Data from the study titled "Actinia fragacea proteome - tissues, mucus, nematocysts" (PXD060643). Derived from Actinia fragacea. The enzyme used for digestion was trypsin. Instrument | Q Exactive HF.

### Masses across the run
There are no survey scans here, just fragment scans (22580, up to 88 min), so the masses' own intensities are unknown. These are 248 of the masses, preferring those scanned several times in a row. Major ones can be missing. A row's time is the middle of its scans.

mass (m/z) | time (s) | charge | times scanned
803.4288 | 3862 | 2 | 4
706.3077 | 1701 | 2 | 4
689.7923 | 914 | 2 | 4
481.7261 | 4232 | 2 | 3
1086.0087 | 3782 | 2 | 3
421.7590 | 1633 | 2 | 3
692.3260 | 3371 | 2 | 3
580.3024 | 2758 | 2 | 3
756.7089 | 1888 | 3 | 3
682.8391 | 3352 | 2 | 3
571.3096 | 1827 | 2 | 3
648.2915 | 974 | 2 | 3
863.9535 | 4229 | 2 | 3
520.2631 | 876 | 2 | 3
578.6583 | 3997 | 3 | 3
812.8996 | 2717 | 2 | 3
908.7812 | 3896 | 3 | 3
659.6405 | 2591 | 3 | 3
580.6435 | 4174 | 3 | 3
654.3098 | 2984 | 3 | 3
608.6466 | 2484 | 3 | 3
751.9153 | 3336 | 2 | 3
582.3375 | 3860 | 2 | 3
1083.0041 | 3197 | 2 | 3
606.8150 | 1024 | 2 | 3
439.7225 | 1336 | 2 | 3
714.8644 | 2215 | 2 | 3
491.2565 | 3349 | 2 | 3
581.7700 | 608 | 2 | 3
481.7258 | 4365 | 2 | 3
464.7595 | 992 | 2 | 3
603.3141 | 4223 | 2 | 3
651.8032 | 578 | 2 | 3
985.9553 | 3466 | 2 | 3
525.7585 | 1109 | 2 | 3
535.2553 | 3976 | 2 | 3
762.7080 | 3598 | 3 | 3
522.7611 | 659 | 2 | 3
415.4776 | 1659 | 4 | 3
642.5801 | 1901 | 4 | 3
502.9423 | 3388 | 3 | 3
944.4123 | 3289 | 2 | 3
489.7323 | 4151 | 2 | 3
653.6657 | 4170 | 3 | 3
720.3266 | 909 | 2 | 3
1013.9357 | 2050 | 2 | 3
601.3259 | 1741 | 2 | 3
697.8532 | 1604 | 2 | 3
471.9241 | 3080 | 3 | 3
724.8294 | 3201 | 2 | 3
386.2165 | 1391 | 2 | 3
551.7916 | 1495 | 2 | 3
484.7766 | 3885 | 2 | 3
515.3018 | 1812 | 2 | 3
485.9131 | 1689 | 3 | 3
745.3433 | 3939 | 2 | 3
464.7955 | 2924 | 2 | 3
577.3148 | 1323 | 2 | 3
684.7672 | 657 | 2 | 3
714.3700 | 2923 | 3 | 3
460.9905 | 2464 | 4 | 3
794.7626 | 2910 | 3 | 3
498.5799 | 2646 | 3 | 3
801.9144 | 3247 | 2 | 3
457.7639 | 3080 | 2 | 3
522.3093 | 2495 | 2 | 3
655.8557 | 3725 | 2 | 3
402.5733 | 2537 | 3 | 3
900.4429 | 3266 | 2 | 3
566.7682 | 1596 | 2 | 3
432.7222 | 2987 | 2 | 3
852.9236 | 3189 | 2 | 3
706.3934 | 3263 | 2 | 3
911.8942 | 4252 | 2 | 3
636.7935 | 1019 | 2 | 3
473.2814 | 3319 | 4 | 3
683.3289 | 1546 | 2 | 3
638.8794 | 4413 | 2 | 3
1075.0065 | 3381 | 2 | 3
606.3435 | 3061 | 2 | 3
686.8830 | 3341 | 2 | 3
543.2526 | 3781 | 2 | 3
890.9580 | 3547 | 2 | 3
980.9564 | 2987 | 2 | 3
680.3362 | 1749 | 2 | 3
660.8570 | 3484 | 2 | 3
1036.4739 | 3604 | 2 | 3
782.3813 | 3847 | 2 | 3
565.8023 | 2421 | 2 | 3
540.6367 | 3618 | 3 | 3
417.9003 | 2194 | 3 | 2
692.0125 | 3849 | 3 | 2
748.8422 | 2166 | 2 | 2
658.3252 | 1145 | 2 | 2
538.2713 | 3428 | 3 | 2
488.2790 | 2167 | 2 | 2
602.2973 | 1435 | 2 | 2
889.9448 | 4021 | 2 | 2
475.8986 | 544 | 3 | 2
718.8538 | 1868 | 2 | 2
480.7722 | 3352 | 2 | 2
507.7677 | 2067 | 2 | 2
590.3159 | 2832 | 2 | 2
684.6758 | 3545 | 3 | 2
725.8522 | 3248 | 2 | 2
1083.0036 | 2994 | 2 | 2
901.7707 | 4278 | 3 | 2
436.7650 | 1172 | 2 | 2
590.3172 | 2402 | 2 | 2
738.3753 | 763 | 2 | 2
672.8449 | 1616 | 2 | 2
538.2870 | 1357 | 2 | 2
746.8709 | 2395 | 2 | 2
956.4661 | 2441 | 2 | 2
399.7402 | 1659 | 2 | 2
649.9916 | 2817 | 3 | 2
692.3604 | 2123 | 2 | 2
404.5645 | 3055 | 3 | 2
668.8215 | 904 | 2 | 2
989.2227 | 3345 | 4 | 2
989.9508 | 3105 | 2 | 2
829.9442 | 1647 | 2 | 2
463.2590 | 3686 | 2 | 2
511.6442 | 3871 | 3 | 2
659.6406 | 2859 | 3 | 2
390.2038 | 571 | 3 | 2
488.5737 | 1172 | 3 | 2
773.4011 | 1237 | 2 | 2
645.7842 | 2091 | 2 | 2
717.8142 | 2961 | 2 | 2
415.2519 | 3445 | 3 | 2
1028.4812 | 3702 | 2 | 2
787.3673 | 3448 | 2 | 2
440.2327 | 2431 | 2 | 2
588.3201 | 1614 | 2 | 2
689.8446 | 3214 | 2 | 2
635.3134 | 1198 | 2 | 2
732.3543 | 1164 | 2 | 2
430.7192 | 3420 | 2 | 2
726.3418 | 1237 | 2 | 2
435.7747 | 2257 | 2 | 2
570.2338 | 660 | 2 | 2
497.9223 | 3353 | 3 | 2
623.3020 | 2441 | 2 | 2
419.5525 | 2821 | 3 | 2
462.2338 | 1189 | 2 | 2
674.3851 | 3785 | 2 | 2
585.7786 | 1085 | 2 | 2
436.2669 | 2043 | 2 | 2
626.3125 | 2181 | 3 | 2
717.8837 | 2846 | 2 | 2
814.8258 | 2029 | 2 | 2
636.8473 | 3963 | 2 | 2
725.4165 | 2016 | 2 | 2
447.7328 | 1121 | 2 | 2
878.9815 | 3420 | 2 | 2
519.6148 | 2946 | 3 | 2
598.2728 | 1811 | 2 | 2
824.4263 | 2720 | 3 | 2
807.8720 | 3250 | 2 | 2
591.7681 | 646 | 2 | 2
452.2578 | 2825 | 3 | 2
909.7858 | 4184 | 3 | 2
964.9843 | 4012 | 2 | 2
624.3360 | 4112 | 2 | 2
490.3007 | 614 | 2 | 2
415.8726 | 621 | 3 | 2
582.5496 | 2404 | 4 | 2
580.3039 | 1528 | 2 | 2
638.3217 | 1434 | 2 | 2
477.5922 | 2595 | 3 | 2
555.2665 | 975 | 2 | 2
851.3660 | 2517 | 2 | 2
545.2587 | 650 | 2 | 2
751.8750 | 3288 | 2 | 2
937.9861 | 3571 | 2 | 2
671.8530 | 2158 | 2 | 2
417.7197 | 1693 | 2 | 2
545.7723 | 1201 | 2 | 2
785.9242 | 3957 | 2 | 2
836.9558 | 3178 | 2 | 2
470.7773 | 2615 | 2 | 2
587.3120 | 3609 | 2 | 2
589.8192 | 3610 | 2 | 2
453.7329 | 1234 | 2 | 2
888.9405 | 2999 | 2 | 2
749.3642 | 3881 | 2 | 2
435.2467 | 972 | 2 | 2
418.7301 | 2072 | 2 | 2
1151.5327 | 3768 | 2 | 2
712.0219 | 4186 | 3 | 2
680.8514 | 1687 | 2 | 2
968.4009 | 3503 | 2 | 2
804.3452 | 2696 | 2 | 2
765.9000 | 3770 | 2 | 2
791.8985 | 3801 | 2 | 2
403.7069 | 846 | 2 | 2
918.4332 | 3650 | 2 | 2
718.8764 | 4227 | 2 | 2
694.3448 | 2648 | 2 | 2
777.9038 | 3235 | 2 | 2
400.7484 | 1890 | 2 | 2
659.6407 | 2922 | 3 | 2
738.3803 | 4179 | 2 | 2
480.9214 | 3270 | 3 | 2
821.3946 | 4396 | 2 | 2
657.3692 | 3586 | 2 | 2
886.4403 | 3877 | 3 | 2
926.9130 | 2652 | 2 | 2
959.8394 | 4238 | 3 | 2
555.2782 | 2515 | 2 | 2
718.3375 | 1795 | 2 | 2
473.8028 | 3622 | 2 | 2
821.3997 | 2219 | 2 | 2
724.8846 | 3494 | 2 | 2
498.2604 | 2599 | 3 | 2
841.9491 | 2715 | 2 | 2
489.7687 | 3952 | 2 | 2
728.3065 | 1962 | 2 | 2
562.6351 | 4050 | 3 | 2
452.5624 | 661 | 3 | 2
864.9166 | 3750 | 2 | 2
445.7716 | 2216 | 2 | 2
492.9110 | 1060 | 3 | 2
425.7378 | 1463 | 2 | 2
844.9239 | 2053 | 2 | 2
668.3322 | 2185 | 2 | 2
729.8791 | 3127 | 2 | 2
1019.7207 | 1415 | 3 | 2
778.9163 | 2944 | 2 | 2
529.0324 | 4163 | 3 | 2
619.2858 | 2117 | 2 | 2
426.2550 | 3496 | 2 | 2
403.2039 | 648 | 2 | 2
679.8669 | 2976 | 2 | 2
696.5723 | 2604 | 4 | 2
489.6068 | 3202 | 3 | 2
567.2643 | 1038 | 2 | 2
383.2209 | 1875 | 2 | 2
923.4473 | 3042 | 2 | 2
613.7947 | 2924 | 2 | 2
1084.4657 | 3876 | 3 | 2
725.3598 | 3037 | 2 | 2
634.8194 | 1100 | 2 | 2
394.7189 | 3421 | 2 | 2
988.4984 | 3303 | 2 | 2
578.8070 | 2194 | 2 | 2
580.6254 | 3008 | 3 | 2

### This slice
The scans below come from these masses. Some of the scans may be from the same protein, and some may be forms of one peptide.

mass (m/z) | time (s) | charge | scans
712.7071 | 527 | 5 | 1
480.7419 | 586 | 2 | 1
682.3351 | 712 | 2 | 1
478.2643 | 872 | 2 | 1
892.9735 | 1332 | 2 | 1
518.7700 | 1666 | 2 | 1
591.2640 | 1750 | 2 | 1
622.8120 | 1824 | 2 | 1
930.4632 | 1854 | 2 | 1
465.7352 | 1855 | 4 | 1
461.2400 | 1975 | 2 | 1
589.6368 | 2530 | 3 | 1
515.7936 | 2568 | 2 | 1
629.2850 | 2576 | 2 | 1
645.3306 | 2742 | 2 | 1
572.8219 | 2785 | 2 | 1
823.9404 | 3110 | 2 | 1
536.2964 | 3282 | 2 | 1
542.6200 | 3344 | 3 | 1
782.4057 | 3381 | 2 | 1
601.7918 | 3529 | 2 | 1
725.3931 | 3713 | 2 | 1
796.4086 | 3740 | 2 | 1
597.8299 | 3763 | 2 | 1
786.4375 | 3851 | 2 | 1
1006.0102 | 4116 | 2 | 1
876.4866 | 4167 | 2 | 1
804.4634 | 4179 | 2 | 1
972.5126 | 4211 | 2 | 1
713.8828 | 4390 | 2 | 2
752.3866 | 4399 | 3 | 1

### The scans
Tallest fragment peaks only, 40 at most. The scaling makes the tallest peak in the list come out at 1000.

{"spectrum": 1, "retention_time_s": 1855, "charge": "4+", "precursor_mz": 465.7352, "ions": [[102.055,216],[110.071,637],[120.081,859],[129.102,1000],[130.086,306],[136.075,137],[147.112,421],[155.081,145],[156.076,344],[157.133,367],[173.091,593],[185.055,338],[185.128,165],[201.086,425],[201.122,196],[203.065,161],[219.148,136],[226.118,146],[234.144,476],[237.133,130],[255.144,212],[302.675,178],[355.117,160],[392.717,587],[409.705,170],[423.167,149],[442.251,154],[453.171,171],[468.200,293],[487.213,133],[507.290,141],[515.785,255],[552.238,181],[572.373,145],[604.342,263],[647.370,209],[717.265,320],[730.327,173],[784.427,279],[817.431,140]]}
Matched peaks: 147.112 [y1 +K], 234.144 [y2 +S], 647.370 [y6], 784.427 [y7 +H], 392.717 [y7++], 442.251 [y8++ +V], 515.785 [y9++ +F], 717.265 [b6], 129.102 [y1-H2O], 130.086 [y1-NH3], 201.122 [y4-NH3++], 203.065 [a2], 155.081 [internal-TA-H2O], 157.133 [internal-AI-CO], 173.091 [internal-TA], 185.128 [internal-AI], 237.133 [internal-VH], 487.213 [internal-DNKE], 102.055 [imm E], 110.071 [imm H], 120.081 [imm F]
Possible peptides:
1) DDNKEDIFVHQTAISK (highly likely, 90%)

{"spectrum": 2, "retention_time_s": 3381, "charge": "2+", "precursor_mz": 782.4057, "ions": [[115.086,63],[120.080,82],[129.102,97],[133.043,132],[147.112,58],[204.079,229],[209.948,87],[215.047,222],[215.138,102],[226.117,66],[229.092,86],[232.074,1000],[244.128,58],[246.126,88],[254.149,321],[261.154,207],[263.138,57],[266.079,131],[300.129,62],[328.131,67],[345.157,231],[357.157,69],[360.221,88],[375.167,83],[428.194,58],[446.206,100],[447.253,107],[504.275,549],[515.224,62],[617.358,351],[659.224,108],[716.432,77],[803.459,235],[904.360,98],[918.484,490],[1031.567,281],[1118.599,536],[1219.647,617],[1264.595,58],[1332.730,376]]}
Matched peaks: 147.112 [y1 +K], 261.154 [y2 +N], 360.221 [y3 +V], 447.253 [y4 +S], 504.275 [y5 +G], 617.358 [y6 +I], 716.432 [y7 +V], 803.459 [y8 +S], 918.484 [y9 +D], 1031.567 [y10 +L], 1118.599 [y11 +S], 1219.647 [y12 +T], 1332.730 [y13 +L], 232.074 [b2 +AC[Carbamidomethyl]], 345.157 [b3 +L], 446.206 [b4 +T], 129.102 [y1-H2O], 244.128 [y2-NH3], 428.194 [b4-H2O], 515.224 [b5-H2O], 204.079 [a2], 215.138 [internal-LT], 357.157 [internal-C[Carbamidomethyl]LT-H2O], 375.167 [internal-C[Carbamidomethyl]LT], 133.043 [imm C(cam)]
Possible peptides:
1) AC[Carbamidomethyl]LTSLDSVIGSVNK (almost certain, 99%)

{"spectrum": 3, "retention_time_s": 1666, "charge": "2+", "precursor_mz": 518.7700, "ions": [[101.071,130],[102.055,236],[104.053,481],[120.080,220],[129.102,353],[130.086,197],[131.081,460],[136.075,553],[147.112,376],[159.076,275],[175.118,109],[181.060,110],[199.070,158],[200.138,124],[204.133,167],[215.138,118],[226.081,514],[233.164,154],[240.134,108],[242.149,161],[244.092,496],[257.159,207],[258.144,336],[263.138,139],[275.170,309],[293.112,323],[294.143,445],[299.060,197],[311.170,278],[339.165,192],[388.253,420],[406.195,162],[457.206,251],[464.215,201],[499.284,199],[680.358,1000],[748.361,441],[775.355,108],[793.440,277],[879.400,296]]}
Matched peaks: 147.112 [y1 +K], 275.170 [y2 +Q], 388.253 [y3 +L], 680.358 [y5 +YE], 793.440 [y6 +I], 244.092 [b2 +EN], 129.102 [y1-H2O], 130.086 [y1-NH3], 257.159 [y2-H2O], 258.144 [y2-NH3], 499.284 [y4-H2O], 226.081 [b2-H2O], 339.165 [b3-H2O], 102.055 [a1], 242.149 [internal-LQ], 293.112 [internal-YE], 406.195 [internal-IYE], 101.071 [imm Q], 136.075 [imm Y]
Possible peptides:
1) ENIYELQK (almost certain, 99%)

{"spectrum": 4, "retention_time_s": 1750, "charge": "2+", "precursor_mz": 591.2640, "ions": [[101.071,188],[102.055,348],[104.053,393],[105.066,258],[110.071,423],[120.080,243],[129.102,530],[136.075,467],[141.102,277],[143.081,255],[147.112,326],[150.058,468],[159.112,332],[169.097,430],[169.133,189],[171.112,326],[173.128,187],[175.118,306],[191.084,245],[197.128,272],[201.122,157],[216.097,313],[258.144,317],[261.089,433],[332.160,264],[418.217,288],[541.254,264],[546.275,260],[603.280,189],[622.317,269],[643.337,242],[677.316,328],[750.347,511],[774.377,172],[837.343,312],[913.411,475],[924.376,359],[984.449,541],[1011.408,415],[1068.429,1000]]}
Matched peaks: 175.118 [y1 +R], 418.217 [y3 +GW], 546.275 [y4 +Q], 677.316 [y5 +M], 837.343 [y6 +C[Carbamidomethyl]], 924.376 [y7 +S], 1011.408 [y8 +S], 1068.429 [y9 +G], 171.112 [b2 +IG], 258.144 [b3 +S], 101.071 [imm Q], 104.053 [imm M]
Possible peptides:
1) IGSSC[Carbamidomethyl]MQGWR (almost certain, 99%)

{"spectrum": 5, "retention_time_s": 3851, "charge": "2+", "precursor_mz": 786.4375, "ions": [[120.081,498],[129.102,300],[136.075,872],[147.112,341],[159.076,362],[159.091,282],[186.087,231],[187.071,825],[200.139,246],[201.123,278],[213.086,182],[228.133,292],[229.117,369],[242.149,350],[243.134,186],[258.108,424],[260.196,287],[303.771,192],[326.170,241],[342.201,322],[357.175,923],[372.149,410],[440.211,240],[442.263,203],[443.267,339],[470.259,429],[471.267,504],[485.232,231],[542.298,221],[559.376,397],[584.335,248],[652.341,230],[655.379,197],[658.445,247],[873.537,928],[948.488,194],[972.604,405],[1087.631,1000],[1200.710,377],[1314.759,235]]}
Matched peaks: 147.112 [y1 +K], 260.196 [y2 +L], 559.376 [y5 +SLV], 658.445 [y6 +V], 873.537 [y8 +SQ], 972.604 [y9 +V], 1087.631 [y10 +D], 1200.710 [y11 +L], 1314.759 [y12 +N], 187.071 [b2 +DA], 258.108 [b3 +A], 372.149 [b4 +N], 485.232 [b5 +L], 129.102 [y1-H2O], 159.076 [a2], 186.087 [internal-AN], 200.139 [internal-NL-CO], 201.123 [internal-SL], 228.133 [internal-NL], 229.117 [internal-LD]
Possible peptides:
1) DAANLDVSQVSLVLK (almost certain, 99%)

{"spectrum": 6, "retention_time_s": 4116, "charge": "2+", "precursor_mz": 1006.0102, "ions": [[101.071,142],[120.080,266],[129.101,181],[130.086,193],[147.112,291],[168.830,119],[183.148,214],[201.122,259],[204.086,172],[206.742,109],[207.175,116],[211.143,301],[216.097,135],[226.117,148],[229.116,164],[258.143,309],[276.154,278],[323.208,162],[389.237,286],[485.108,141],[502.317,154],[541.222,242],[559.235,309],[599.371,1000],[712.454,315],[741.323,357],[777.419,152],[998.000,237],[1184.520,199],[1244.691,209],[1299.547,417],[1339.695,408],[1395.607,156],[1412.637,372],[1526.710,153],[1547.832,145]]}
Matched peaks: 147.112 [y1 +K], 276.154 [y2 +E], 389.237 [y3 +L], 502.317 [y4 +L], 599.371 [y5 +P], 712.454 [y6 +I], 1339.695 [y12], 777.419 [y14++ +TI], 229.116 [b2 +DL], 559.235 [b5 +DNT], 1184.520 [b11], 1299.547 [b12 +D], 1412.637 [b13 +I], 129.101 [y1-H2O], 130.086 [y1-NH3], 258.143 [y2-H2O], 541.222 [b5-H2O], 1395.607 [b13-NH3], 201.122 [a2], 183.148 [internal-IP-CO], 211.143 [internal-IP], 216.097 [internal-NT], 120.080 [imm F]
Possible peptides:
1) DLDNTIGGHNFDIPLLEK (almost certain, 99%)

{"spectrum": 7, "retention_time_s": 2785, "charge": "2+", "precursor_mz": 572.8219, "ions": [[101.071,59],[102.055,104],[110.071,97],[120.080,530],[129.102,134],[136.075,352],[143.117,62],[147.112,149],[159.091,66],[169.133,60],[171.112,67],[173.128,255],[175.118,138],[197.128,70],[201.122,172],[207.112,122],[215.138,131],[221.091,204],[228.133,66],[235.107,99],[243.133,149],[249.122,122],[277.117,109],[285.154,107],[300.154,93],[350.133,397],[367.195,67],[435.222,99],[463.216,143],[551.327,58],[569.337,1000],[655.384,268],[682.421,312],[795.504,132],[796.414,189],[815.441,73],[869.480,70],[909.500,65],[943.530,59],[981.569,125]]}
Matched peaks: 175.118 [y1 +R], 569.337 [y5], 682.421 [y6 +I], 795.504 [y7 +I], 981.569 [y9 +GE], 221.091 [b2 +YG], 350.133 [b3 +E], 463.216 [b4 +I], 551.327 [y5-H2O], 435.222 [a4], 215.138 [internal-EI-CO], 243.133 [internal-EI], 300.154 [internal-GEI], 102.055 [imm E], 136.075 [imm Y]
Possible peptides:
1) YGEIIPSPIR (almost certain, 99%)

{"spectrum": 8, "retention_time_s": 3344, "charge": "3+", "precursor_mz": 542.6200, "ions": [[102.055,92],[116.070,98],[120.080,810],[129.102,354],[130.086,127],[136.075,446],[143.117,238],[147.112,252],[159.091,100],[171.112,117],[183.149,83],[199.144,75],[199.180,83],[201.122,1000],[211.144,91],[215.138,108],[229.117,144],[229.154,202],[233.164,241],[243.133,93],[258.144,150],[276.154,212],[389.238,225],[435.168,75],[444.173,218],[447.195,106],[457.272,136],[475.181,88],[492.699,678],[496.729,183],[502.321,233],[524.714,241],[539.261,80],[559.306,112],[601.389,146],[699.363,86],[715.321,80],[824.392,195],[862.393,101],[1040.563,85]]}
Matched peaks: 147.112 [y1 +K], 276.154 [y2 +E], 389.238 [y3 +I], 502.321 [y4 +I], 601.389 [y5 +V], 1040.563 [y8 +EFY], 699.363 [y11++ +NDK], 229.117 [b2 +DI], 715.321 [b6], 862.393 [b7 +F], 129.102 [y1-H2O], 130.086 [y1-NH3], 258.144 [y2-H2O], 201.122 [a2], 215.138 [internal-IE-CO], 243.133 [internal-IE], 102.055 [imm E], 120.080 [imm F], 136.075 [imm Y]
Possible peptides:
1) DINDKEFYVIIEK (almost certain, 99%)

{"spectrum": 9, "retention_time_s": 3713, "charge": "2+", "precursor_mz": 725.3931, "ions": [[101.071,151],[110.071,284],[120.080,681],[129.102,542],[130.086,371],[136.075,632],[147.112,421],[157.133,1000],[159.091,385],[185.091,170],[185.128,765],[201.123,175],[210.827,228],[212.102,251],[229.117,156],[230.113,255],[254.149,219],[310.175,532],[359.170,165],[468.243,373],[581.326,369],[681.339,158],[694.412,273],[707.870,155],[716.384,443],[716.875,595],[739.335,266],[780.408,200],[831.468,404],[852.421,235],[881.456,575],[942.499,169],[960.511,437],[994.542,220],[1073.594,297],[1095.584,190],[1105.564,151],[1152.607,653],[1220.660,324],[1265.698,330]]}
Matched peaks: 147.112 [y1 +K], 310.175 [y2 +Y], 468.243 [y4 +GT], 581.326 [y5 +L], 694.412 [y6 +L], 831.468 [y7 +H], 960.511 [y8 +E], 1073.594 [y9 +L], 1220.660 [y10 +F], 230.113 [b2 +QT], 129.102 [y1-H2O], 130.086 [y1-NH3], 942.499 [y8-H2O], 212.102 [b2-H2O], 359.170 [b3-H2O], 739.335 [b6-NH3], 852.421 [b7-NH3], 101.071 [a1], 716.384 [p-H2O++], 716.875 [p-NH3++], 110.071 [imm H], 120.080 [imm F], 136.075 [imm Y]
Possible peptides:
1) QTFLEHLLGTYK (almost certain, 99%)

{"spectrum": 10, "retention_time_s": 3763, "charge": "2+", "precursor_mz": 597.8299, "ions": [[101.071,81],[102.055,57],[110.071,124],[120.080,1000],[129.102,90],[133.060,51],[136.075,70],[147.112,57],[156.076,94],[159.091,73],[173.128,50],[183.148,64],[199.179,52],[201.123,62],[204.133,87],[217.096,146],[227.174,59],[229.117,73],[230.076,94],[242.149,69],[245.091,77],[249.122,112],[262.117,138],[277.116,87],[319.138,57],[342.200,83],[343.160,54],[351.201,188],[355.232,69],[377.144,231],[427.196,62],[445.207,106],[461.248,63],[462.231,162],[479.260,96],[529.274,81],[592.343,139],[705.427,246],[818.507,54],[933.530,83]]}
Matched peaks: 147.112 [y1 +K], 204.133 [y2 +G], 351.201 [y3 +F], 479.260 [y4 +Q], 592.343 [y5 +L], 705.427 [y6 +L], 818.507 [y7 +I], 933.530 [y8 +D], 262.117 [b2 +FN], 377.144 [b3 +D], 129.102 [y1-H2O], 461.248 [y4-H2O], 462.231 [y4-NH3], 245.091 [b2-NH3], 199.179 [internal-IL-CO], 201.123 [internal-DI-CO], 227.174 [internal-IL], 229.117 [internal-DI], 230.076 [internal-ND], 242.149 [internal-LQ], 342.200 [internal-DIL], 343.160 [internal-NDI], 355.232 [internal-LLQ], 101.071 [imm Q], 120.080 [imm F]
Possible peptides:
1) FNDILLQFGK (almost certain, 99%)

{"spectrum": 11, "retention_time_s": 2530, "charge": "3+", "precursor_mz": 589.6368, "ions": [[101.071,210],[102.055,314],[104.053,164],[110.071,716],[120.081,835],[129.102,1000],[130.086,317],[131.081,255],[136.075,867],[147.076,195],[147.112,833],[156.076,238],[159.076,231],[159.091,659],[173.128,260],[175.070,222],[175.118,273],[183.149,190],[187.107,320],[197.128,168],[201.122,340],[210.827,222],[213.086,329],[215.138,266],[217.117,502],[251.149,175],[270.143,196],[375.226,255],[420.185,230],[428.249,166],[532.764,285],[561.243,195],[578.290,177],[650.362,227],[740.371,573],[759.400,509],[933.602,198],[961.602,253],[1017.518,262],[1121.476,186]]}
Matched peaks: 147.112 [y1 +K], 1017.518 [y9], 740.371 [y13++], 175.070 [b2 +SS], 129.102 [y1-H2O], 130.086 [y1-NH3], 270.143 [b3-H2O], 147.076 [a2], 102.055 [imm E], 110.071 [imm H]
Possible peptides:
1) SSIPDIHNENVSDVIK (highly likely, 90%)

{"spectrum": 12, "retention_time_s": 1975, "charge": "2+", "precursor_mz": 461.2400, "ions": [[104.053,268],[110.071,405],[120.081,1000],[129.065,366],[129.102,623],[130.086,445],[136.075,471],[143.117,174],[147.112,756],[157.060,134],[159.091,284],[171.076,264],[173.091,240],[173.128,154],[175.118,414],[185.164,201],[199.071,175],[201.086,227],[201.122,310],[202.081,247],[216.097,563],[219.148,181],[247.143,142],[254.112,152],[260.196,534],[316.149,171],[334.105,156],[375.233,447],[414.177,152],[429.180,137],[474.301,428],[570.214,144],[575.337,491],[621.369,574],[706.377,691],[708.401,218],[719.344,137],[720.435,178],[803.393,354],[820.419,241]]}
Matched peaks: 147.112 [y1 +K], 260.196 [y2 +L], 575.337 [y5 +DSL], 706.377 [y6 +M], 820.419 [y7 +N], 216.097 [b2 +TN], 129.102 [y1-H2O], 130.086 [y1-NH3], 803.393 [y7-NH3], 199.071 [b2-NH3], 316.149 [internal-DSL], 334.105 [internal-MDS], 104.053 [imm M]
Possible peptides:
1) TNMDSLLK (almost certain, 99%)

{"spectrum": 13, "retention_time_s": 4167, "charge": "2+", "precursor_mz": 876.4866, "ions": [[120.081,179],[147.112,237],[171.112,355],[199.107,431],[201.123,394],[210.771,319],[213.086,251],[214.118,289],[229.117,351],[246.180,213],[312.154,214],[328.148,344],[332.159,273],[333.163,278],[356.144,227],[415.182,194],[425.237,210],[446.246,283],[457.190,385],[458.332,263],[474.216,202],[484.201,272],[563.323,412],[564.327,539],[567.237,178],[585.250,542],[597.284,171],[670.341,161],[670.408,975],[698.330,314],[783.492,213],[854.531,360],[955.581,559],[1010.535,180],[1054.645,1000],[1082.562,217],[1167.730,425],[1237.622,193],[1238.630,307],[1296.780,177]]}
Matched peaks: 147.112 [y1 +K], 246.180 [y2 +V], 458.332 [y4 +VL], 670.408 [y6 +PD], 783.492 [y7 +L], 854.531 [y8 +A], 955.581 [y9 +T], 1054.645 [y10 +V], 1167.730 [y11 +I], 199.107 [b2 +TP], 328.148 [b3 +E], 457.190 [b4 +E], 585.250 [b5 +Q], 698.330 [b6 +I], 1082.562 [b10], 567.237 [b5-H2O], 171.112 [a2], 670.341 [a6], 201.123 [internal-VT], 213.086 [internal-PD], 312.154 [internal-PDV], 356.144 [internal-PEE], 425.237 [internal-LPDV], 484.201 [internal-PEEQ], 597.284 [internal-PEEQI]
Possible peptides:
1) TPEEQIVTALPDVLVK (highly likely, 90%)

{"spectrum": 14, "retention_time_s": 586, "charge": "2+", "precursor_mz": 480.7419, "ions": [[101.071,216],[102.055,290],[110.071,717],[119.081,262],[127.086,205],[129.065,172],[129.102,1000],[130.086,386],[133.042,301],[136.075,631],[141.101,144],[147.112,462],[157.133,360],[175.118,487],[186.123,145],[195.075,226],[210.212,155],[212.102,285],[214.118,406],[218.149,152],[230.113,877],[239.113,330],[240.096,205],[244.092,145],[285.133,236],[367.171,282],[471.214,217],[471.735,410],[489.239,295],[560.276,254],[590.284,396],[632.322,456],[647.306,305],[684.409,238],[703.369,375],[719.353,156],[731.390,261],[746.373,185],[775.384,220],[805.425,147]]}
Matched peaks: 175.118 [y1 +R], 489.239 [y4 +NAE], 590.284 [y5 +T], 703.369 [y6 +L], 240.096 [b2-H2O], 101.071 [a1], 230.113 [a2], 471.735 [p-H2O++], 102.055 [imm E]
Possible peptides:
1) QELTNAER (almost certain, 99%)

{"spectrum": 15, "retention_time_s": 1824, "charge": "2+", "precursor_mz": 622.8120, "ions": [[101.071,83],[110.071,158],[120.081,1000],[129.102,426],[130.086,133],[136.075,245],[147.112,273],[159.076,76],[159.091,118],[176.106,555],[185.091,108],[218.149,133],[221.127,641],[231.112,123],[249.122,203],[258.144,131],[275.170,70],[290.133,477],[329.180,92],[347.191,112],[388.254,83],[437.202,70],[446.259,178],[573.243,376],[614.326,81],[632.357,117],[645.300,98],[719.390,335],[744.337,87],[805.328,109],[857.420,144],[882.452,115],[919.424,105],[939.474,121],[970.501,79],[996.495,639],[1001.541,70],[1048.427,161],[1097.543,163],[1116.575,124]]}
Matched peaks: 147.112 [y1 +K], 218.149 [y2 +A], 347.191 [y3 +E], 446.259 [y4 +V], 632.357 [y6 +SV], 719.390 [y7 +S], 882.452 [y8 +Y], 939.474 [y9 +G], 996.495 [y10 +G], 1097.543 [y11 +T], 249.122 [b2 +FT], 129.102 [y1-H2O], 130.086 [y1-NH3], 329.180 [y3-H2O], 231.112 [b2-H2O], 221.127 [a2], 159.076 [internal-TG], 437.202 [internal-YSSV], 120.081 [imm F], 136.075 [imm Y]
Possible peptides:
1) FTGGYSSVVEAK (almost certain, 99%)

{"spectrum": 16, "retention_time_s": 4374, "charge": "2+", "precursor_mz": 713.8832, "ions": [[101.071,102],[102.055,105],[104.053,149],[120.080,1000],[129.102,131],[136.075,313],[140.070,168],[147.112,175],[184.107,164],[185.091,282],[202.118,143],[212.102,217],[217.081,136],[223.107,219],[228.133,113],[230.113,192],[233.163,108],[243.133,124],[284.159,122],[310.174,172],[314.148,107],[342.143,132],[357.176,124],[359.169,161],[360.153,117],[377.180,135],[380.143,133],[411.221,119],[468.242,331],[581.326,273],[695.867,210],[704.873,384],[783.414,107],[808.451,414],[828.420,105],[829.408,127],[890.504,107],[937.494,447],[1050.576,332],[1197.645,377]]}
Matched peaks: 147.112 [y1 +K], 310.174 [y2 +Y], 411.221 [y3 +T], 468.242 [y4 +G], 581.326 [y5 +L], 808.451 [y7 +NL], 937.494 [y8 +E], 1050.576 [y9 +L], 1197.645 [y10 +F], 230.113 [b2 +QT], 377.180 [b3 +F], 129.102 [y1-H2O], 212.102 [b2-H2O], 359.169 [b3-H2O], 360.153 [b3-NH3], 828.420 [b7-H2O], 829.408 [b7-NH3], 101.071 [a1], 202.118 [a2], 704.873 [p-H2O++], 228.133 [internal-NL], 243.133 [internal-LE], 357.176 [internal-LEN], 102.055 [imm E], 120.080 [imm F], 136.075 [imm Y]
Possible peptides:
1) QTFLENLLGTYK (almost certain, 99%)

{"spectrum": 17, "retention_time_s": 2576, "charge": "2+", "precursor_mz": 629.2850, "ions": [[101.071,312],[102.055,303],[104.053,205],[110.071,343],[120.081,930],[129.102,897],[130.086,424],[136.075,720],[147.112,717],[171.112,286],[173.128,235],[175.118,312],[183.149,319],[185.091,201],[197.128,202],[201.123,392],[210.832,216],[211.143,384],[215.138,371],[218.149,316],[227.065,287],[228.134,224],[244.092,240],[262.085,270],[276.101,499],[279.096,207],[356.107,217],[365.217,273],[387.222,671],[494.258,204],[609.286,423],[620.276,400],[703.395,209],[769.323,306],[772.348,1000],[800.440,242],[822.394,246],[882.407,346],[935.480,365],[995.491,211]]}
Matched peaks: 147.112 [y1 +K], 218.149 [y2 +A], 365.217 [y3 +F], 494.258 [y4 +E], 609.286 [y5 +D], 772.348 [y6 +Y], 244.092 [b2 +QD], 129.102 [y1-H2O], 130.086 [y1-NH3], 201.123 [y2-NH3], 227.065 [b2-NH3], 356.107 [b3-NH3], 101.071 [a1], 620.276 [p-H2O++], 279.096 [internal-YD], 102.055 [imm E], 120.081 [imm F], 136.075 [imm Y]
Possible peptides:
1) QDEIYDEFAK (almost certain, 99%)

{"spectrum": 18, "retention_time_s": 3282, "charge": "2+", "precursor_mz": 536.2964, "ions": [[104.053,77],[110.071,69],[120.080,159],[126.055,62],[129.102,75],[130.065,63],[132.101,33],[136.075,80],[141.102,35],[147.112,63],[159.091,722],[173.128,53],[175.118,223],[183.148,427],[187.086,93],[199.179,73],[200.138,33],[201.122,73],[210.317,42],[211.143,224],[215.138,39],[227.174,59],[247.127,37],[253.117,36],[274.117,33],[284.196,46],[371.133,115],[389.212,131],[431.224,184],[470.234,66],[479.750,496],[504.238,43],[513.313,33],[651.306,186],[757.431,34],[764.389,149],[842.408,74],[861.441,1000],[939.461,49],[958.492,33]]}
Matched peaks: 175.118 [y1 +R], 389.212 [y3 +VD], 504.238 [y4 +D], 651.306 [y5 +F], 764.389 [y6 +L], 861.441 [y7 +P], 431.224 [y7++], 958.492 [y8 +P], 479.750 [y8++], 211.143 [b2 +LP], 183.148 [a2], 120.080 [imm F]
Possible peptides:
1) LPPLFDVDR (almost certain, 99%)

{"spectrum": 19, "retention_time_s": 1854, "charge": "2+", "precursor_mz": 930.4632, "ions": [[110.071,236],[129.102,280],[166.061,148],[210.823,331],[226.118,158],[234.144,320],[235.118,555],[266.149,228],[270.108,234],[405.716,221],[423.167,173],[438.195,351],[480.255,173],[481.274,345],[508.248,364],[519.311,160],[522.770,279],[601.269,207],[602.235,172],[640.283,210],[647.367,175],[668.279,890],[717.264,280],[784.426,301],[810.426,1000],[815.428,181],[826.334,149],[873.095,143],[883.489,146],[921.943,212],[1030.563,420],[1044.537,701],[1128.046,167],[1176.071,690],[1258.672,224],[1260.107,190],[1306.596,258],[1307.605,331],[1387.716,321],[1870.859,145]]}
Same neutral mass as scan 1, at another charge and at about the same time. The peaks in common include scan 1's b6, y2, y6 and y7.
Matched peaks: 234.144 [y2 +SK], 519.311 [y5 +TAI], 647.367 [y6 +Q], 784.426 [y7 +H], 883.489 [y8 +V], 1030.563 [y9 +F], 1258.672 [y11 +DI], 1387.716 [y12 +E], 815.428 [y14++ +NK], 602.235 [b5], 717.264 [b6 +D], 129.102 [y1-H2O], 921.943 [p-NH3++], 110.071 [imm H]
Possible peptides:
1) DDNKEDIFVHQTAISK (almost certain, 99%)

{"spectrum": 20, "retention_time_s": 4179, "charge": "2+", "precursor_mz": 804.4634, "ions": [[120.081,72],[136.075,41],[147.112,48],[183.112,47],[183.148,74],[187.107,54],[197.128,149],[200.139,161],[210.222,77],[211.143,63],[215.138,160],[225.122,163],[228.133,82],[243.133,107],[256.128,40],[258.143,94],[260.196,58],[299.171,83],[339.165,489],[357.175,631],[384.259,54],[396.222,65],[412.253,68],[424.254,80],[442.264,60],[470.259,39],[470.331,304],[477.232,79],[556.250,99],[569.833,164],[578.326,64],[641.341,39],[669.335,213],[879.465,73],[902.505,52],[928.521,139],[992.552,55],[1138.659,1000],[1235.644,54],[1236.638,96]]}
Matched peaks: 147.112 [y1 +K], 260.196 [y2 +I], 470.331 [y4 +PI], 928.521 [y8], 1138.659 [y10 +PL], 569.833 [y10++], 243.133 [b2 +EI], 357.175 [b3 +N], 470.259 [b4 +I], 1235.644 [b11], 225.122 [b2-H2O], 339.165 [b3-H2O], 215.138 [a2], 442.264 [a4], 183.148 [internal-IP-CO], 200.139 [internal-IN-CO], 211.143 [internal-IP], 228.133 [internal-IN], 299.171 [internal-LGQ], 396.222 [internal-PLGQ], 556.250 [internal-PLGQC[Carbamidomethyl]], 669.335 [internal-PLGQC[Carbamidomethyl]I]
Possible peptides:
1) EINIPLGQC[Carbamidomethyl]IPIIK (almost certain, 99%)

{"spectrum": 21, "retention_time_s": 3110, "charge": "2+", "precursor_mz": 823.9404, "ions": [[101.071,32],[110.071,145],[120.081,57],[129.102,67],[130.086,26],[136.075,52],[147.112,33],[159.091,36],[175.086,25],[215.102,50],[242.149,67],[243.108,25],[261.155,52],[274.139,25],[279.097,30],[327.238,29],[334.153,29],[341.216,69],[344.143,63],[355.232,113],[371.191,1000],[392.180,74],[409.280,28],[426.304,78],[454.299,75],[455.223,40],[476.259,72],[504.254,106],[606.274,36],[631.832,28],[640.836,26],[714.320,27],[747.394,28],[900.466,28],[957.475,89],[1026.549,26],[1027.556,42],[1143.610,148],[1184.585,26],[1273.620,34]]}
Matched peaks: 147.112 [y1 +K], 261.155 [y2 +N], 747.394 [y8], 1143.610 [y11 +PWI], 640.836 [y12++ +H], 504.254 [b5], 900.466 [b8 +PWI], 1273.620 [b13], 129.102 [y1-H2O], 130.086 [y1-NH3], 631.832 [y12-H2O++], 1184.585 [b12-H2O], 476.259 [a5], 101.071 [imm Q], 110.071 [imm H], 159.091 [imm W]
Possible peptides:
1) [Gln->pyro-Glu]-QALAHPWISGGTALNK (highly likely, 90%)

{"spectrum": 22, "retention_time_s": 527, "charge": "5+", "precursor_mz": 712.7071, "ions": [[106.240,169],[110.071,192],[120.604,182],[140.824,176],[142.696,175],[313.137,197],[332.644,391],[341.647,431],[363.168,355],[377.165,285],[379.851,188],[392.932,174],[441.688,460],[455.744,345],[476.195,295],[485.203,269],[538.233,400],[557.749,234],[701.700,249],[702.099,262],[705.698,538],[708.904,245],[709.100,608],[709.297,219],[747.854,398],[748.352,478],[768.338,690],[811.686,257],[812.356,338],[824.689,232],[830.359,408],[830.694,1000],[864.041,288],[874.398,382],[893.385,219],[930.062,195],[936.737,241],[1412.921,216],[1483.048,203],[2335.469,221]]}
Matched peaks: 455.744 [y7++], 748.352 [y13++], 874.398 [y15++ +HD], 811.686 [y21+++], 830.694 [y22+++ +G], 893.385 [y24+++ +ST], 538.233 [b4], 313.137 [b5++ +S], 341.647 [b6++ +G], 377.165 [b7++ +A], 441.688 [b8++ +E], 485.203 [b9++ +S], 332.644 [b6-H2O++], 476.195 [b9-H2O++], 709.100 [p-H2O^5], 709.297 [p-NH3^5], 110.071 [imm H]
Possible peptides:
1) RDEHSGAESTGEGQQQDHDGSPNN[Deamidated]DQEQRPPR (less likely, 35%)
2) RDEHSGAESTGEGQQQDHDGSPN[Deamidated]NDQEQRPPR (less likely, 30%)
3) something else (less likely, 35%)
Positional isomers that this scan does not fully resolve.

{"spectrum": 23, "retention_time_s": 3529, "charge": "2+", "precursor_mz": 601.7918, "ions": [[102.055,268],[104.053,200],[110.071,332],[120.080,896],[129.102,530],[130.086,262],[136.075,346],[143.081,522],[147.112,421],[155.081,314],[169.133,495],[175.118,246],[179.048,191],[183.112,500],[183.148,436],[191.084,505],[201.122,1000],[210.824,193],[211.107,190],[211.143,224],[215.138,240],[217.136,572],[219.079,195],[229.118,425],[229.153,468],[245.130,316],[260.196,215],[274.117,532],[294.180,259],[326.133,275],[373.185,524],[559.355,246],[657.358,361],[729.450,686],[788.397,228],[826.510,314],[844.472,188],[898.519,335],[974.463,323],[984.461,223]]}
Matched peaks: 147.112 [y1 +K], 294.180 [y2 +F], 657.358 [y5 +YSL], 788.397 [y6 +M], 974.463 [y8 +DA], 229.118 [b2 +EV], 129.102 [y1-H2O], 130.086 [y1-NH3], 211.107 [b2-H2O], 326.133 [b3-H2O], 102.055 [a1], 201.122 [a2], 104.053 [imm M], 120.080 [imm F], 136.075 [imm Y]
Possible peptides:
1) EVDAMYSLFK (almost certain, 99%)

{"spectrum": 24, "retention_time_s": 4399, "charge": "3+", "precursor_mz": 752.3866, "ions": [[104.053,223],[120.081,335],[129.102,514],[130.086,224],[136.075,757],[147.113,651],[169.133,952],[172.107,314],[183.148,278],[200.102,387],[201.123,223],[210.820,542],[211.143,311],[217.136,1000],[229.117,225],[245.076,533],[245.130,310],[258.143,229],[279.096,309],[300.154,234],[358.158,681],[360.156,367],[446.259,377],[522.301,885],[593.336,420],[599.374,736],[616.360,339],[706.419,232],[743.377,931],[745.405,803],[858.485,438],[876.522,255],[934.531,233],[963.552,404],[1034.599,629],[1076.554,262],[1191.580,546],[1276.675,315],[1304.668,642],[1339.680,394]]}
Against scan 6, this peptide measures about 244.13 Da heavier. Recurring here: that scan's y1, y5 and y12.
Matched peaks: 147.113 [y1 +K], 599.374 [y5], 1339.680 [y12], 245.130 [b2 +IM], 360.156 [b3 +D], 129.102 [y1-H2O], 130.086 [y1-NH3], 258.143 [y2-H2O], 217.136 [a2], 104.053 [imm M], 120.081 [imm F]
Possible peptides:
1) IMDLDNTIGGHNFDIPLLEK (highly likely, 90%)

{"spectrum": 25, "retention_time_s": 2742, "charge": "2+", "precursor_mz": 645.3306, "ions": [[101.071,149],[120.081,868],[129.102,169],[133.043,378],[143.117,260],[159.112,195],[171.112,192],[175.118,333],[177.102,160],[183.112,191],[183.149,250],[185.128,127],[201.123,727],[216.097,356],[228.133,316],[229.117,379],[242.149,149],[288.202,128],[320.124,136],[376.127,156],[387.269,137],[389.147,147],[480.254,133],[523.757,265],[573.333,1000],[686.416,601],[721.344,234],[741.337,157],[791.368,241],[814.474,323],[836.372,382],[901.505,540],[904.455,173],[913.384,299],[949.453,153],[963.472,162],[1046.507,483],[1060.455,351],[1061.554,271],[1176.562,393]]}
Matched peaks: 175.118 [y1 +R], 288.202 [y2 +L], 387.269 [y3 +V], 573.333 [y5 +GE], 686.416 [y6 +I], 814.474 [y7 +Q], 901.505 [y8 +S], 1176.562 [y10 +DC[Carbamidomethyl]], 229.117 [b2 +ID], 389.147 [b3 +C[Carbamidomethyl]], 201.123 [a2], 143.117 [internal-IG-CO], 171.112 [internal-IG], 216.097 [internal-SQ], 242.149 [internal-QI], 376.127 [internal-C[Carbamidomethyl]SQ], 101.071 [imm Q], 133.043 [imm C(cam)]
Possible peptides:
1) IDC[Carbamidomethyl]SQIGEVLR (almost certain, 99%)

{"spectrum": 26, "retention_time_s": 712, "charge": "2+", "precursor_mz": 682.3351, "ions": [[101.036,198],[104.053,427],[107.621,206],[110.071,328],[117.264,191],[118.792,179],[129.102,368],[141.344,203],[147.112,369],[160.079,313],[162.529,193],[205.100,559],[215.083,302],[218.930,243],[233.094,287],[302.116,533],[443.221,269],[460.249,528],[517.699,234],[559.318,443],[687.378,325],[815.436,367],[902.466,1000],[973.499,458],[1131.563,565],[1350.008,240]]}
Matched peaks: 147.112 [y1 +K], 460.249 [y4 +NAQ], 559.318 [y5 +V], 687.378 [y6 +Q], 815.436 [y7 +Q], 902.466 [y8 +S], 973.499 [y9 +A], 1131.563 [y11 +SA], 233.094 [b2 +MT], 129.102 [y1-H2O], 443.221 [y4-NH3], 215.083 [b2-H2O], 302.116 [b3-H2O], 205.100 [a2], 104.053 [imm M]
Possible peptides:
1) MTSAASQQVNAQK (almost certain, 99%)

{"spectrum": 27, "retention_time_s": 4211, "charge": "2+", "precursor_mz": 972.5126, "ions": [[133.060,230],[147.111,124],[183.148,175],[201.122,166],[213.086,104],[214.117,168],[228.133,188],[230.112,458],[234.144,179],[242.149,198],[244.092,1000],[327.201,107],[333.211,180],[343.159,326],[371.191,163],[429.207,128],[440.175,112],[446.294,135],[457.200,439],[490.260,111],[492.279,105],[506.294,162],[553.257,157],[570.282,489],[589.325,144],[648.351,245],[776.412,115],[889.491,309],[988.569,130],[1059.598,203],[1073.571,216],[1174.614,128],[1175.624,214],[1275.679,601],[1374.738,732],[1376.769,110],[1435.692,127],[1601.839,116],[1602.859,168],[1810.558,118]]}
Matched peaks: 147.111 [y1 +K], 234.144 [y2 +S], 333.211 [y3 +V], 446.294 [y4 +L], 648.351 [y6 +SD], 776.412 [y7 +Q], 889.491 [y8 +L], 988.569 [y9 +V], 1059.598 [y10 +A], 1174.614 [y11 +D], 1275.679 [y12 +T], 1374.738 [y13 +V], 1601.839 [y15 +NI], 244.092 [b2 +DQ], 343.159 [b3 +V], 457.200 [b4 +N], 570.282 [b5 +I], 440.175 [b4-NH3], 553.257 [b5-NH3], 429.207 [a4], 201.122 [internal-VT], 214.117 [internal-VN], 228.133 [internal-QV], 242.149 [internal-LQ], 327.201 [internal-VNI]
Possible peptides:
1) DQVNIVTDAVLQSDLVSK (highly likely, 90%)

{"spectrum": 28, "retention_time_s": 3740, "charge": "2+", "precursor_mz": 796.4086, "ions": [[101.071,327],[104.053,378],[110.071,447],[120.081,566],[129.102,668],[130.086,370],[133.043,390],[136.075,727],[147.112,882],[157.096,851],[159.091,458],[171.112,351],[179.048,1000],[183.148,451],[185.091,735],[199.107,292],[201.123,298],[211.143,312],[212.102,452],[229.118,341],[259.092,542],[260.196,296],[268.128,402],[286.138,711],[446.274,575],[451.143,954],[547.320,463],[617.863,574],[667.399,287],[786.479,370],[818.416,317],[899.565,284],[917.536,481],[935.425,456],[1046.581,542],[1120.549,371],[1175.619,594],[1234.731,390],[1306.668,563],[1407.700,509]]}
Matched peaks: 147.112 [y1 +K], 260.196 [y2 +L], 446.274 [y3 +W], 547.320 [y4 +T], 917.536 [y8], 1046.581 [y9 +E], 1175.619 [y10 +E], 1306.668 [y11 +M], 1407.700 [y12 +T], 185.091 [b2 +SP], 286.138 [b3 +T], 129.102 [y1-H2O], 130.086 [y1-NH3], 268.128 [b3-H2O], 157.096 [a2], 171.112 [internal-PT-CO], 199.107 [internal-PT], 201.123 [internal-VT], 259.092 [internal-EE], 104.053 [imm M], 159.091 [imm W]
Possible peptides:
1) SPTMEEGTIVTWLK (almost certain, 99%)

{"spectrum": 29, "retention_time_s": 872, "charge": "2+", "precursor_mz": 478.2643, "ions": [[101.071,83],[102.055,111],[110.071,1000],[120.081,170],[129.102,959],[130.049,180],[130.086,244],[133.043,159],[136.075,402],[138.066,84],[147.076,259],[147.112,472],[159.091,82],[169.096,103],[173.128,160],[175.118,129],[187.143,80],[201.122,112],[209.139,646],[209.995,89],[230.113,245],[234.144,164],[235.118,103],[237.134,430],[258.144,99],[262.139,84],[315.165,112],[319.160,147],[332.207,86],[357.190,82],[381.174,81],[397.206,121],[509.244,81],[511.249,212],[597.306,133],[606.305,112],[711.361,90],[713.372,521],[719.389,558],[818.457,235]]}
Matched peaks: 147.112 [y1 +K], 262.139 [y2 +D], 319.160 [y3 +G], 606.305 [y6 +SSL], 719.389 [y7 +L], 818.457 [y8 +V], 237.134 [b2 +HV], 129.102 [y1-H2O], 130.086 [y1-NH3], 332.207 [b3-H2O], 209.139 [a2], 173.128 [internal-LS-CO], 201.122 [internal-LS], 258.144 [internal-SLG], 110.071 [imm H]
Possible peptides:
1) HVLSSLGDK (almost certain, 99%)

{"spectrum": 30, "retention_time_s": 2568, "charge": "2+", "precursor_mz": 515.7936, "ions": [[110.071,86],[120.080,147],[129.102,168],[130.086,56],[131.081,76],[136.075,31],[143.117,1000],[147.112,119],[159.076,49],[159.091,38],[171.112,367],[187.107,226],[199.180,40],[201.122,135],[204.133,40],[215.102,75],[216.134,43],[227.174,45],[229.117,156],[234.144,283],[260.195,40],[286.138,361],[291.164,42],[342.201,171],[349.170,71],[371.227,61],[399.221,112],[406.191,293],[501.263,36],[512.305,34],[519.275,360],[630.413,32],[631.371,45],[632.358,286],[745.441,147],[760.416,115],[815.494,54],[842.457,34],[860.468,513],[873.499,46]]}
Matched peaks: 147.112 [y1 +K], 234.144 [y2 +S], 349.170 [y3 +D], 406.191 [y4 +G], 519.275 [y5 +L], 632.358 [y6 +L], 745.441 [y7 +L], 860.468 [y8 +D], 171.112 [b2 +AV], 286.138 [b3 +D], 399.221 [b4 +L], 512.305 [b5 +L], 129.102 [y1-H2O], 130.086 [y1-NH3], 216.134 [y2-H2O], 501.263 [y5-H2O], 842.457 [y8-H2O], 143.117 [a2], 371.227 [a4], 187.107 [internal-VD-CO], 199.180 [internal-LL-CO], 201.122 [internal-DL-CO], 215.102 [internal-VD], 227.174 [internal-LL], 229.117 [internal-DL], 342.201 [internal-DLL]
Possible peptides:
1) AVDLLLGDSK (almost certain, 99%)

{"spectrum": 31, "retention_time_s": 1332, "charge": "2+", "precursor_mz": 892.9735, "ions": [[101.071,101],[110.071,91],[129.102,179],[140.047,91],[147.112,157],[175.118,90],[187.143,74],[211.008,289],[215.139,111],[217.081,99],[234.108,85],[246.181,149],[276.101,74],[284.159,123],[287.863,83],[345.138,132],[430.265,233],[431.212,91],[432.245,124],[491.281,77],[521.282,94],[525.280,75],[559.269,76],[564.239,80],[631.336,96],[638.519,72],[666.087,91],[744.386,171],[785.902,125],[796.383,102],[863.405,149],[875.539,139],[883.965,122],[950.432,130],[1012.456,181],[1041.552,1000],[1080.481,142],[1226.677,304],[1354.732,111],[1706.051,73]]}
Matched peaks: 147.112 [y1 +K], 246.181 [y2 +V], 432.245 [y4 +GE], 631.336 [y6 +AQ], 1041.552 [y10], 521.282 [y10++], 1226.677 [y12 +GK], 1354.732 [y13 +Q], 785.902 [y15++ +SE], 215.139 [b2 +LT], 431.212 [b4 +SE], 559.269 [b5 +Q], 744.386 [b7 +GK], 129.102 [y1-H2O], 284.159 [b3-H2O], 187.143 [a2], 883.965 [p-H2O++], 217.081 [internal-SE], 345.138 [internal-SEQ], 101.071 [imm Q]
Possible peptides:
1) LTSEQGKPLAEAQGEVK (almost certain, 99%)

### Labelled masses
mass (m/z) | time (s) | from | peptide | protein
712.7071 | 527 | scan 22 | RDEHSGAESTGEGQQQDHDGSPNN[Deamidated]DQEQRPPR (only a guess) | Y-box-binding protein 1-like (A0A6P8IMT1), if the peptide is right
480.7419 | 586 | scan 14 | QELTNAER | Dynein heavy chain 10, axonemal-like (A0A6P8IU36)
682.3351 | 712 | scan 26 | MTSAASQQVNAQK | Uncharacterized protein LOC116296688 (A0A6P8HZ90)
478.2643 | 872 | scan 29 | HVLSSLGDK | Myosin-2 essential light chain-like (A0A6P8HN67)
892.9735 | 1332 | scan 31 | LTSEQGKPLAEAQGEVK | Succinate-semialdehyde dehydrogenase (A0A6P8IHX6)
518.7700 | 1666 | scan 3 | ENIYELQK | a variant or close relative of Uncharacterized protein LOC116296688 (A0A6P8HZ90)
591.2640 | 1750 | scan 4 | IGSSC[Carbamidomethyl]MQGWR | protein-serine/threonine phosphatase (A0A6P8HB30)
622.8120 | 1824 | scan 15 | FTGGYSSVVEAK | Protein NipSnap homolog 1-like (A0A6P8HWA2)
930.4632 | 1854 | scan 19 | DDNKEDIFVHQTAISK | Y-box-binding protein 1-like (A0A6P8IMT1)
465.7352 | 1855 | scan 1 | DDNKEDIFVHQTAISK | Y-box-binding protein 1-like (A0A6P8IMT1)
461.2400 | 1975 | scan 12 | TNMDSLLK | Uncharacterized protein LOC116296688 (A0A6P8HZ90)
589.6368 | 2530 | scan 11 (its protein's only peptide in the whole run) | SSIPDIHNENVSDVIK | Mucin-5AC-like (A0A6P8HCV4) (rests on one peptide)
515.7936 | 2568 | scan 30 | AVDLLLGDSK | Uncharacterized protein LOC116296688 (A0A6P8HZ90)
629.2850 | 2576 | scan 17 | QDEIYDEFAK | Succinate-semialdehyde dehydrogenase (A0A6P8IHX6)
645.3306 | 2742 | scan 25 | IDC[Carbamidomethyl]SQIGEVLR | Myosin-2 essential light chain-like (A0A6P8HN67)
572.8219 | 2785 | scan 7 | YGEIIPSPIR | Succinate-semialdehyde dehydrogenase (A0A6P8IHX6)
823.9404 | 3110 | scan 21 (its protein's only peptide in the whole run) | [Gln->pyro-Glu]-QALAHPWISGGTALNK | Calcium/calmodulin-dependent protein kinase type 1D-like (A0A6P8I3K7) (rests on one peptide)
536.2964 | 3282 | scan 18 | LPPLFDVDR | Dynein heavy chain 10, axonemal-like (A0A6P8IU36)
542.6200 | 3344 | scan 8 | DINDKEFYVIIEK | ZP domain-containing protein-like isoform X1 (A0A6P8IIX6)
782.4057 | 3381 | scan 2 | AC[Carbamidomethyl]LTSLDSVIGSVNK | a variant or close relative of Uncharacterized protein LOC116296688 (A0A6P8HZ90)
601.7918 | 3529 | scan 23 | EVDAMYSLFK | Dynein heavy chain 10, axonemal-like (A0A6P8IU36)
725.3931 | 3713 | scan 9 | QTFLEHLLGTYK | a variant or close relative of Uncharacterized protein LOC116296688 (A0A6P8HZ90)
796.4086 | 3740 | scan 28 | SPTMEEGTIVTWLK | Dihydrolipoamide acetyltransferase component of pyruvate dehydrogenase complex (A0A6P8HFB4)
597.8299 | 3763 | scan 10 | FNDILLQFGK | Dynein heavy chain 10, axonemal-like (A0A6P8IU36)
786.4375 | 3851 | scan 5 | DAANLDVSQVSLVLK | Dihydrolipoamide acetyltransferase component of pyruvate dehydrogenase complex (A0A6P8HFB4)
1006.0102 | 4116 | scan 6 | DLDNTIGGHNFDIPLLEK | Uncharacterized protein LOC116296688 (A0A6P8HZ90)
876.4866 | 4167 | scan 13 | TPEEQIVTALPDVLVK | protein-serine/threonine phosphatase (A0A6P8HB30)
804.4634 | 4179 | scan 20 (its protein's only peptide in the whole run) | EINIPLGQC[Carbamidomethyl]IPIIK | Uncharacterized protein LOC116290926 (A0A6P8HBW1) (rests on one peptide)
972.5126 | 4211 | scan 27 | DQVNIVTDAVLQSDLVSK | Succinate-semialdehyde dehydrogenase (A0A6P8IHX6)
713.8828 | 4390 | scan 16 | QTFLENLLGTYK | a variant or close relative of Uncharacterized protein LOC116296688 (A0A6P8HZ90)
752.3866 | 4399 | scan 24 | IMDLDNTIGGHNFDIPLLEK | Uncharacterized protein LOC116296688 (A0A6P8HZ90)

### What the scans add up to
- Scans 2, 3, 6, 9, 12, 16, 24, 26 and 30: 9 peptides of Uncharacterized protein LOC116296688 (LOC116296688, A0A6P8HZ90, Actinia tenebrosa) or of its close relatives.
- Scans 4 and 13: 2 peptides of protein-serine/threonine phosphatase (LOC116287342, A0A6P8HB30, Actinia tenebrosa). These scans cover residues 24-33 and 199-214 of its 318 residues.
- Scans 5 and 28: 2 peptides of Dihydrolipoamide acetyltransferase component of pyruvate dehydrogenase complex (LOC116290734, A0A6P8HFB4, Actinia tenebrosa). These scans cover residues 56-69 and 355-369 of its 469 residues.
- Scans 7, 17, 27 and 31: 4 peptides of Succinate-semialdehyde dehydrogenase (LOC116301406, A0A6P8IHX6, Actinia tenebrosa). These scans cover residues 102-118, 135-144, 222-239 and 309-318 of its 497 residues.
- Scans 10, 14, 18 and 23: 4 peptides of Dynein heavy chain 10, axonemal-like (LOC116304786, A0A6P8IU36, Actinia tenebrosa). These scans cover residues 684-703, 1404-1411 and 4391-4399 of its 4650 residues.
- Scans 25 and 29: 2 peptides of Myosin-2 essential light chain-like (LOC116291126, A0A6P8HN67, Actinia tenebrosa). These scans cover residues 23-33 and 109-117 of its 149 residues.